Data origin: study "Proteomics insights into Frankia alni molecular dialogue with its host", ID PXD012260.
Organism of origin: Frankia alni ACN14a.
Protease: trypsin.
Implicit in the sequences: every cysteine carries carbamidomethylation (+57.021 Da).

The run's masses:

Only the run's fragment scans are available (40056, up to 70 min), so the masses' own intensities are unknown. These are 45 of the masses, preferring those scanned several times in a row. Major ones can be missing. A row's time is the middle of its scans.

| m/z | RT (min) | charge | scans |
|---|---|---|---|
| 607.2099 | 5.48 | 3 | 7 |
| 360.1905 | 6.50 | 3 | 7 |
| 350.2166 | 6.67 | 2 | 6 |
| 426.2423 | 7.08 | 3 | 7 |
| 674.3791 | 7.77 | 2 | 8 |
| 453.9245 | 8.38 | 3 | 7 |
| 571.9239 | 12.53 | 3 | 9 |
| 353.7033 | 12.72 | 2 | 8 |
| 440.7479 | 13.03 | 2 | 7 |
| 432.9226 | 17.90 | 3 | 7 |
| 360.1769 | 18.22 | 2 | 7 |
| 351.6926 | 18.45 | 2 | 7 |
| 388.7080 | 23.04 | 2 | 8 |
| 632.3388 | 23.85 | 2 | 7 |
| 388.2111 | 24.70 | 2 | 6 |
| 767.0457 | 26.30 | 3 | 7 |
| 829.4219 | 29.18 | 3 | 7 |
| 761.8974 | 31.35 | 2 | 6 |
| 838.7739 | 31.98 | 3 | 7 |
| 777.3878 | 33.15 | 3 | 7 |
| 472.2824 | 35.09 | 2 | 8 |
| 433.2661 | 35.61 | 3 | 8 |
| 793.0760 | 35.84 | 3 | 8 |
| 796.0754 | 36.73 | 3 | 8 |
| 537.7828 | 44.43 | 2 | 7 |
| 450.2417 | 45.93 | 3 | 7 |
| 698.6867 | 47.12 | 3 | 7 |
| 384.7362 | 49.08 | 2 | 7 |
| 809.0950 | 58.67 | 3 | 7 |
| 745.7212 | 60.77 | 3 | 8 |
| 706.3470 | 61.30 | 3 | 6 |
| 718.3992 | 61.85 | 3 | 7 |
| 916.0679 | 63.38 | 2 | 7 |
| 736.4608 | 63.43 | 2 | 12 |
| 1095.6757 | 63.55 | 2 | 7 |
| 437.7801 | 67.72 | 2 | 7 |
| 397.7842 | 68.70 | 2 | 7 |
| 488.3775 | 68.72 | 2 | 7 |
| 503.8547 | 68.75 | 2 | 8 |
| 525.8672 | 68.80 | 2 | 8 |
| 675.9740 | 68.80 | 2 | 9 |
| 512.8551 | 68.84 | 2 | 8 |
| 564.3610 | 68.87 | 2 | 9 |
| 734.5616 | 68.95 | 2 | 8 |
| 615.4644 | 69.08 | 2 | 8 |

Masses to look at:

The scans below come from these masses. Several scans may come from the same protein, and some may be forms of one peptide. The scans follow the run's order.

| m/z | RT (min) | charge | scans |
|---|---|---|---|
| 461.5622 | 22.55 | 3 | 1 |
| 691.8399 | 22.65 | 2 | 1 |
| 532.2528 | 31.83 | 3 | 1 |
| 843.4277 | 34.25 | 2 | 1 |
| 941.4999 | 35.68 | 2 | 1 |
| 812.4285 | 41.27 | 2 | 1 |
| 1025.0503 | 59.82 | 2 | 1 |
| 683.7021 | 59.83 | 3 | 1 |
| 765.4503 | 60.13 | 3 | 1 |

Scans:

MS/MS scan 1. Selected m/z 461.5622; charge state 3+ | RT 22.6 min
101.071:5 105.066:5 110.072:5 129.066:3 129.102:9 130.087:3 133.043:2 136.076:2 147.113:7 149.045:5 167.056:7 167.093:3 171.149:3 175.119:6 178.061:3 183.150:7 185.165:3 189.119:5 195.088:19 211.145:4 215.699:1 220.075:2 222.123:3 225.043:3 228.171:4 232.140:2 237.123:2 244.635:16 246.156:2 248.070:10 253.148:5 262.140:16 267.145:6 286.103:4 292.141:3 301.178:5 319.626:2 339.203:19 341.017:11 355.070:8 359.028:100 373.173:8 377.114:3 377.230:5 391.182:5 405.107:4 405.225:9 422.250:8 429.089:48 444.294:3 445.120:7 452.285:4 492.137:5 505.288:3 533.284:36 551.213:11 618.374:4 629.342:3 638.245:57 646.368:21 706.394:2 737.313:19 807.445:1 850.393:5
First choice: GHPIQIVSCEDK
Posterior probability: 0.99
Also possible: -
From: Amino acid ABC transporter (FRAAL3532, Q0RJY5)
Fragment assignments:
m/z 638.245: y5
m/z 533.284: b5
m/z 646.368: b6
m/z 339.203: int PIQ
m/z 195.088: b2
m/z 737.313: y6
m/z 262.140: y2
m/z 551.213: y4
m/z 129.102: y1-H2O
m/z 405.225: b4
m/z 373.173: y3-H2O
m/z 147.113: y1
m/z 267.145: b5++
m/z 492.137: int SCED
m/z 850.393: y7
m/z 110.072: imm H
m/z 391.182: y3
m/z 101.071: imm Q
m/z 377.230: a4
m/z 405.107: int CED
m/z 618.374: a6
m/z 452.285: int PIQI
m/z 505.288: a5
m/z 292.141: b3
m/z 377.114: int SCE
m/z 167.093: a2
m/z 629.342: b6-NH3
m/z 130.087: y1-NH3
m/z 319.626: y5++
m/z 133.043: imm C(cam)

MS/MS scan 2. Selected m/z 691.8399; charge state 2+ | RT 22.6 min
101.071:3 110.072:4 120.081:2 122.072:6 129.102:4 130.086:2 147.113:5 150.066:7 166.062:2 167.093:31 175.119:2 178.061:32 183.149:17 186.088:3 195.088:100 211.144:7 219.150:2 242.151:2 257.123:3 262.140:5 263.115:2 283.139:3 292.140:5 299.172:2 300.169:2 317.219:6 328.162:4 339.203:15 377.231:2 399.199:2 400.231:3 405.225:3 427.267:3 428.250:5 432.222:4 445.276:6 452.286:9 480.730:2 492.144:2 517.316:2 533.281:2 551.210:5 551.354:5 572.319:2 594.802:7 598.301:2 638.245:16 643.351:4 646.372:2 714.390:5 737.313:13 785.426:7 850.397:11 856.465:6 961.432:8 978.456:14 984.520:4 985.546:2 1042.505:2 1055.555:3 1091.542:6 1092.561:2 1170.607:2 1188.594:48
Same neutral mass as scan 1, at another charge and at about the same time. The peaks in common include that scan's b5, b6, y1, y2, y4, y5, y6 and y7.
First choice: GHPIQIVSCEDK
Posterior probability: 0.99
Also possible: -
From: Amino acid ABC transporter (FRAAL3532, Q0RJY5)
Fragment assignments:
m/z 195.088: b2
m/z 1188.594: y10
m/z 167.093: a2
m/z 183.149: int PI-CO
m/z 638.245: y5
m/z 339.203: int PIQ
m/z 978.456: y8
m/z 737.313: y6
m/z 850.397: y7
m/z 452.286: int PIQI
m/z 961.432: y8-NH3
m/z 594.802: y10++
m/z 211.144: int PI
m/z 1091.542: y9
m/z 147.113: y1
m/z 262.140: y2
m/z 551.210: y4
m/z 428.250: int QIVS
m/z 551.354: int PIQIV
m/z 292.140: b3
m/z 129.102: y1-H2O
m/z 110.072: imm H
m/z 101.071: imm Q
m/z 405.225: b4
m/z 377.231: a4
m/z 533.281: b5
m/z 242.151: int IQ
m/z 480.730: y8-H2O++
m/z 646.372: b6
m/z 130.086: y1-NH3

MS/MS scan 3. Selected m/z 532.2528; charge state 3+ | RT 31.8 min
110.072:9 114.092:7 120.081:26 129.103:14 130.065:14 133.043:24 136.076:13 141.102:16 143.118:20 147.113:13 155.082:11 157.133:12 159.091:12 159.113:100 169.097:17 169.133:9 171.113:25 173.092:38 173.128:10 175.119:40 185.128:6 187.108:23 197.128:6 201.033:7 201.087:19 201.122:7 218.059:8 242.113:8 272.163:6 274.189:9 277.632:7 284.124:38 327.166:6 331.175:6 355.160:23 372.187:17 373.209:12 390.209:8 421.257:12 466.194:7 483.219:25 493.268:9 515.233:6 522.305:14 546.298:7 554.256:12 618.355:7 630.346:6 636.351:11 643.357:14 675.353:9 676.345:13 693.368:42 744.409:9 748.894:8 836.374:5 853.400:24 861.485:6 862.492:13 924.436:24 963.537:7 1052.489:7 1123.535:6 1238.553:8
First choice: SVPADAQACGNTFVR picked at isotope +2
Posterior probability: 0.85
Also possible: something else, probability 0.15
From: Amino acid ABC transporter (FRAAL3532, Q0RJY5)
Fragment assignments:
m/z 159.113: a2
m/z 693.368: y6
m/z 175.119: y1
m/z 284.124: int PAD
m/z 120.081: imm F
m/z 483.219: int PADAQ
m/z 853.400: y7
m/z 133.043: imm C(cam)
m/z 924.436: y8
m/z 187.108: b2
m/z 355.160: int PADA
m/z 169.097: b2-H2O
m/z 522.305: y4
m/z 676.345: y6-NH3
m/z 554.256: int PADAQA
m/z 421.257: y3
m/z 636.351: y5
m/z 274.189: y2
m/z 169.133: int VP-CO
m/z 675.353: y6-H2O
m/z 1238.553: y11
m/z 218.059: int CG
m/z 1052.489: y9
m/z 197.128: int VP
m/z 1123.535: y10
m/z 836.374: y7-NH3

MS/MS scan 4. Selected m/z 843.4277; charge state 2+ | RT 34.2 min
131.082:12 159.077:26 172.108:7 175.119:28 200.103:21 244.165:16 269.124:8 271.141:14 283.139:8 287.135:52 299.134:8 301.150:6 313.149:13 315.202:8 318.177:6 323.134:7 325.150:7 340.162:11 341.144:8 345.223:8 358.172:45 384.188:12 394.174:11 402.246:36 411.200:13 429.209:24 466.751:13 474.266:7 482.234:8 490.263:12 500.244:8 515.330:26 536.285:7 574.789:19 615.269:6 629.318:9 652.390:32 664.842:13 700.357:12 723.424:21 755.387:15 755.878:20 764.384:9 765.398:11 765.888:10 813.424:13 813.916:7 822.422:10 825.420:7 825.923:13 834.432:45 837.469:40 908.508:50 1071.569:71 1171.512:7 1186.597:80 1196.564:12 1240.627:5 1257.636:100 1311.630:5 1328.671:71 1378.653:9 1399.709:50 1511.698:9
First choice: SAQAAADYANAHLGGLR
Posterior probability: 0.90
Also possible: -
From: Amino acid ABC transporter (FRAAL3532, Q0RJY5)
Fragment assignments:
m/z 1257.636: y12
m/z 1186.597: y11
m/z 1328.671: y13
m/z 1071.569: y10
m/z 287.135: b3
m/z 908.508: y9
m/z 1399.709: y14
m/z 358.172: b4
m/z 837.469: y8
m/z 402.246: y4
m/z 652.390: y6
m/z 175.119: y1
m/z 159.077: b2
m/z 515.330: y5
m/z 429.209: b5
m/z 723.424: y7
m/z 200.103: int AQ
m/z 755.878: y15-NH3++
m/z 755.387: y15-H2O++
m/z 271.141: int AQA
m/z 411.200: b5-H2O
m/z 664.842: y13++
m/z 700.357: y14++
m/z 131.082: a2
m/z 340.162: b4-H2O
m/z 764.384: y15++
m/z 629.318: y12++
m/z 482.234: b6-H2O
m/z 269.124: b3-H2O
m/z 500.244: b6
m/z 341.144: b4-NH3
m/z 345.223: y3
m/z 172.108: int AQ-CO
m/z 1171.512: b12
m/z 536.285: y10++
m/z 615.269: b7
m/z 1311.630: y13-NH3

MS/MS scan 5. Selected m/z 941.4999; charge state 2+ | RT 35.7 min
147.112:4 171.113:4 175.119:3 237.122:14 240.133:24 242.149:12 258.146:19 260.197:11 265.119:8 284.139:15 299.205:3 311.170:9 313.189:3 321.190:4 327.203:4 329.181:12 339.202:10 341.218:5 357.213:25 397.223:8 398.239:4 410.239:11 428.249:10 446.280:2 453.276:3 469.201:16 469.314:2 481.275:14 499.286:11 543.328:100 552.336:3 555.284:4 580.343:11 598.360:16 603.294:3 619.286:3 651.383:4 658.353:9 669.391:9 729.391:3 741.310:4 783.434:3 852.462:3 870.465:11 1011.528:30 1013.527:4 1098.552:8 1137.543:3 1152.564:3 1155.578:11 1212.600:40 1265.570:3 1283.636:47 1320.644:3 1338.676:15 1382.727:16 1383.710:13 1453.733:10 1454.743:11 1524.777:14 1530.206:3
First choice: EKVAAVAGGSPGQADPWIK picked at isotope +1
Posterior probability: 0.99
Also possible: -
From: Amino acid ABC transporter (FRAAL3532, Q0RJY5)
Fragment assignments:
m/z 543.328: y4
m/z 1283.636: y13
m/z 1212.600: y12
m/z 1011.528: y9
m/z 357.213: b3
m/z 240.133: b2-H2O
m/z 258.146: b2
m/z 469.201: int PGQAD
m/z 598.360: b6
m/z 1338.676: b15
m/z 284.139: int PW
m/z 481.275: b5-H2O
m/z 1524.777: y16
m/z 242.149: int VAA
m/z 870.465: b10
m/z 499.286: b5
m/z 1155.578: y11
m/z 260.197: y2
m/z 580.343: b6-H2O
m/z 410.239: b4-H2O
m/z 1454.743: y15 M+1
m/z 428.249: b4
m/z 1453.733: y15
m/z 339.202: b3-H2O
m/z 669.391: b7
m/z 658.353: y5
m/z 1098.552: y10
m/z 397.223: int PWI
m/z 341.218: int VAAV
m/z 147.112: y1
m/z 651.383: b7-H2O
m/z 171.113: int VA
m/z 852.462: b10-H2O
m/z 729.391: y6
m/z 299.205: int KVA
m/z 1320.644: b15-H2O
m/z 313.189: int AAVA
m/z 783.434: b9
m/z 446.280: y3

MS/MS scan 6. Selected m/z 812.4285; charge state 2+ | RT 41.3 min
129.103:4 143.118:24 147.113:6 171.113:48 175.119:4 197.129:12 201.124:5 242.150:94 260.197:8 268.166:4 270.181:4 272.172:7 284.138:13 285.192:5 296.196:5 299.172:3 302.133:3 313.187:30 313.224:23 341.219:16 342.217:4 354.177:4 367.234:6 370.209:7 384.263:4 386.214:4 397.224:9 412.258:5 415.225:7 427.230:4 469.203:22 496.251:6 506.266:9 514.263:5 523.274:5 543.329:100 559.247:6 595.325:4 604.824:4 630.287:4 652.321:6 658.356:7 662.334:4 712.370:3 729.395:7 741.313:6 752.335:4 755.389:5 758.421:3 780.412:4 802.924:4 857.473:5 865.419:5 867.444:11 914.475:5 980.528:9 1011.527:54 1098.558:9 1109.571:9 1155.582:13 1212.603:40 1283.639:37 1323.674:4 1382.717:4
First choice: VAAVAGGSPGQADPWIK
Posterior probability: 0.99
Also possible: -
From: Amino acid ABC transporter (FRAAL3532, Q0RJY5)
Fragment assignments:
m/z 543.329: y4
m/z 242.150: b3
m/z 1011.527: y9
m/z 171.113: b2
m/z 1212.603: y12
m/z 1283.639: y13
m/z 313.187: int AAVA
m/z 143.118: a2
m/z 313.224: a4
m/z 469.203: int PGQAD
m/z 341.219: b4
m/z 284.138: int PW
m/z 1155.582: y11
m/z 506.266: y9++
m/z 1098.558: y10
m/z 397.224: int PWI
m/z 260.197: y2
m/z 658.356: y5
m/z 729.395: y6
m/z 147.113: y1
m/z 914.475: y8
m/z 412.258: b5
m/z 595.325: b8-H2O
m/z 354.177: int PGQA
m/z 384.263: a5
m/z 1382.717: y14
m/z 129.103: y1-H2O
m/z 299.172: int AVAG
m/z 712.370: y6-NH3

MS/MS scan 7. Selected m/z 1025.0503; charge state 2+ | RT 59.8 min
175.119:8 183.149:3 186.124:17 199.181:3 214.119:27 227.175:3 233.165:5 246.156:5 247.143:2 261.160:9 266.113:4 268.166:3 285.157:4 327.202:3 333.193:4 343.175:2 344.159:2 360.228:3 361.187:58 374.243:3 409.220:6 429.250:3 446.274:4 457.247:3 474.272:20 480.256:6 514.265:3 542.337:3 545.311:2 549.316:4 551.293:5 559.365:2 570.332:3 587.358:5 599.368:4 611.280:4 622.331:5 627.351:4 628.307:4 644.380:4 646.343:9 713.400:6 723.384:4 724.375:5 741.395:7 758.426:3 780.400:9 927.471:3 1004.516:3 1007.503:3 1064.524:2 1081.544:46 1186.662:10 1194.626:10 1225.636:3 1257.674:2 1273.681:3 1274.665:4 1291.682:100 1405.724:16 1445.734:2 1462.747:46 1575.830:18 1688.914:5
First choice: NVFLLGNPLGPFGTAAAYAR
Posterior probability: 0.99
Also possible: -
From: Amino acid ABC transporter (FRAAL3532, Q0RJY5)
Fragment assignments:
m/z 1291.682: y13
m/z 361.187: b3
m/z 1462.747: y15
m/z 1081.544: y11
m/z 214.119: b2
m/z 474.272: b4
m/z 1575.830: y16
m/z 186.124: a2
m/z 1405.724: y14
m/z 1194.626: y12
m/z 261.160: int FL
m/z 646.343: y13++
m/z 780.400: y8
m/z 175.119: y1
m/z 741.395: b7-NH3
m/z 480.256: y4
m/z 409.220: y3
m/z 587.358: b5
m/z 246.156: y2
m/z 551.293: y5
m/z 622.331: y6
m/z 233.165: int FL-CO
m/z 1688.914: y17
m/z 333.193: a3
m/z 644.380: b6
m/z 723.384: y7
m/z 1274.665: y13-NH3
m/z 627.351: b6-NH3
m/z 446.274: a4
m/z 285.157: int LGN
m/z 758.426: b7
m/z 457.247: b4-NH3
m/z 570.332: b5-NH3
m/z 360.228: int VFL
m/z 374.243: int FLL
m/z 199.181: int LL-CO
m/z 227.175: int LL
m/z 268.166: int PLG
m/z 927.471: y9
m/z 1273.681: y13-H2O
m/z 1007.503: y10-NH3
m/z 344.159: b3-NH3
m/z 559.365: a5
m/z 247.143: int VF
m/z 1064.524: y11-NH3
m/z 343.175: b3-H2O

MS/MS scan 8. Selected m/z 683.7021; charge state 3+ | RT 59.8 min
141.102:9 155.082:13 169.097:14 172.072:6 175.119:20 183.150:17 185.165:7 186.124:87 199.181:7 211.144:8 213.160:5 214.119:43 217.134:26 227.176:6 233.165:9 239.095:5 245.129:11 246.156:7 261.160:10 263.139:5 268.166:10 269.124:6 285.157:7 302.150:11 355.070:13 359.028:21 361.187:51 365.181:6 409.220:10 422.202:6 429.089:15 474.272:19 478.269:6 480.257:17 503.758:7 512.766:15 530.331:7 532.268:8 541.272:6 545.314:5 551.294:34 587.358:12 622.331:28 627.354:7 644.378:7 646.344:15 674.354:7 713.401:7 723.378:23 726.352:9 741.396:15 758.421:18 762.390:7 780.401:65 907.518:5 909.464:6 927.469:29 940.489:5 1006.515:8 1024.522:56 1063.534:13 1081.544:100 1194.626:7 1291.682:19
The same neutral mass as scan 7, at another charge and at about the same time. Shared peaks include that scan's y6, y7, y8, y9, y11, y12, y13 and y13++.
First choice: NVFLLGNPLGPFGTAAAYAR
Posterior probability: 0.99
Also possible: -
From: Amino acid ABC transporter (FRAAL3532, Q0RJY5)
Fragment assignments:
m/z 1081.544: y11
m/z 186.124: a2
m/z 780.401: y8
m/z 1024.522: y10
m/z 361.187: b3
m/z 214.119: b2
m/z 551.294: y5
m/z 927.469: y9
m/z 622.331: y6
m/z 217.134: int PF-CO
m/z 723.378: y7
m/z 175.119: y1
m/z 474.272: b4
m/z 1291.682: y13
m/z 758.421: b7
m/z 480.257: y4
m/z 183.150: int PL-CO
m/z 512.766: y10++
m/z 741.396: b7-NH3
m/z 646.344: y13++
m/z 1063.534: y11-H2O
m/z 155.082: int GP
m/z 587.358: b5
m/z 245.129: int PF
m/z 302.150: int GPF
m/z 268.166: int PLG
m/z 261.160: int FL
m/z 409.220: y3
m/z 233.165: int FL-CO
m/z 1006.515: y10-H2O
m/z 211.144: int PL
m/z 532.268: y11-H2O++
m/z 503.758: y10-H2O++
m/z 762.390: y8-H2O
m/z 1194.626: y12
m/z 285.157: int LGN
m/z 246.156: y2
m/z 199.181: int LL-CO
m/z 644.378: b6
m/z 627.354: b6-NH3
m/z 269.124: int GNP
m/z 227.176: int LL
m/z 909.464: y9-H2O
m/z 541.272: y11++
m/z 172.072: int GN

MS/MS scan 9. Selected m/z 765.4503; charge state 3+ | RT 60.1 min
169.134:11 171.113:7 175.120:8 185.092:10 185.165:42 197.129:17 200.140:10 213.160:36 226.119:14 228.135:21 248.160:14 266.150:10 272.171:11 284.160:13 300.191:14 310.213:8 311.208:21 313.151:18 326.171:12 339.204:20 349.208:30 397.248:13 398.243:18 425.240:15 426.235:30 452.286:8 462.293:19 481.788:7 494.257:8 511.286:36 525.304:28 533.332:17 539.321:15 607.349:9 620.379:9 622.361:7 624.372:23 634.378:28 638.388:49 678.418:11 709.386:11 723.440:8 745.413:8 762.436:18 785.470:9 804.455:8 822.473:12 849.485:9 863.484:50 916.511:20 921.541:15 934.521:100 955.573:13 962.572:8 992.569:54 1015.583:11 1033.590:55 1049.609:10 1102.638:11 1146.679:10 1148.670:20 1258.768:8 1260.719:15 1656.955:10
First choice: IVSPAGIPSVLNLVATQTALTTK
Posterior probability: 0.99
Also possible: -
From: Amino acid ABC transporter (FRAAL3532, Q0RJY5)
Fragment assignments:
m/z 934.521: y9
m/z 1033.590: y10
m/z 863.484: y8
m/z 638.388: b7
m/z 185.165: a2
m/z 213.160: b2
m/z 511.286: int PSVLN
m/z 349.208: y3
m/z 634.378: y6
m/z 525.304: b6
m/z 624.372: int PSVLNL
m/z 228.135: int LN
m/z 916.511: y9-H2O
m/z 1148.670: b12
m/z 339.204: int PAGI
m/z 462.293: y4
m/z 313.151: int SPAG
m/z 398.243: int NLVA
m/z 762.436: y7
m/z 533.332: y5
m/z 921.541: b10
m/z 1260.719: y12
m/z 226.119: int PAG
m/z 300.191: b3
m/z 248.160: y2
m/z 397.248: b4
m/z 284.160: int VSP
m/z 822.473: b9
m/z 1015.583: y10-H2O
m/z 1146.679: y11
m/z 266.150: int VSP-H2O
m/z 185.092: int SP
m/z 1656.955: y16
m/z 200.140: int LN-CO
m/z 620.379: b7-H2O
m/z 745.413: y7-NH3
m/z 804.455: b9-H2O
m/z 171.113: int GI

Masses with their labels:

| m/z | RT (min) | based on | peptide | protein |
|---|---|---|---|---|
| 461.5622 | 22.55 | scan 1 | GHPIQIVSCEDK | Amino acid ABC transporter (Q0RJY5) |
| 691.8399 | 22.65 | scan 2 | GHPIQIVSCEDK | Amino acid ABC transporter (Q0RJY5) |
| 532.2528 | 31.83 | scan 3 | SVPADAQACGNTFVR picked at isotope +2 | Amino acid ABC transporter (Q0RJY5) |
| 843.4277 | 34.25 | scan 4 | SAQAAADYANAHLGGLR | Amino acid ABC transporter (Q0RJY5) |
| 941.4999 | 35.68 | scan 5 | EKVAAVAGGSPGQADPWIK picked at isotope +1 | Amino acid ABC transporter (Q0RJY5) |
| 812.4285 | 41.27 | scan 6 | VAAVAGGSPGQADPWIK | Amino acid ABC transporter (Q0RJY5) |
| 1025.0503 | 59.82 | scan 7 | NVFLLGNPLGPFGTAAAYAR | Amino acid ABC transporter (Q0RJY5) |
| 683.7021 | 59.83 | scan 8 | NVFLLGNPLGPFGTAAAYAR | Amino acid ABC transporter (Q0RJY5) |
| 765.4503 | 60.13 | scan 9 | IVSPAGIPSVLNLVATQTALTTK | Amino acid ABC transporter (Q0RJY5) |

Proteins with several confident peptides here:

- Scans 1, 2, 3, 4, 5, 6, 7, 8 and 9: 7 peptides of Amino acid ABC transporter (FRAAL3532, Q0RJY5). These scans cover residues 90-195 of its 434 residues.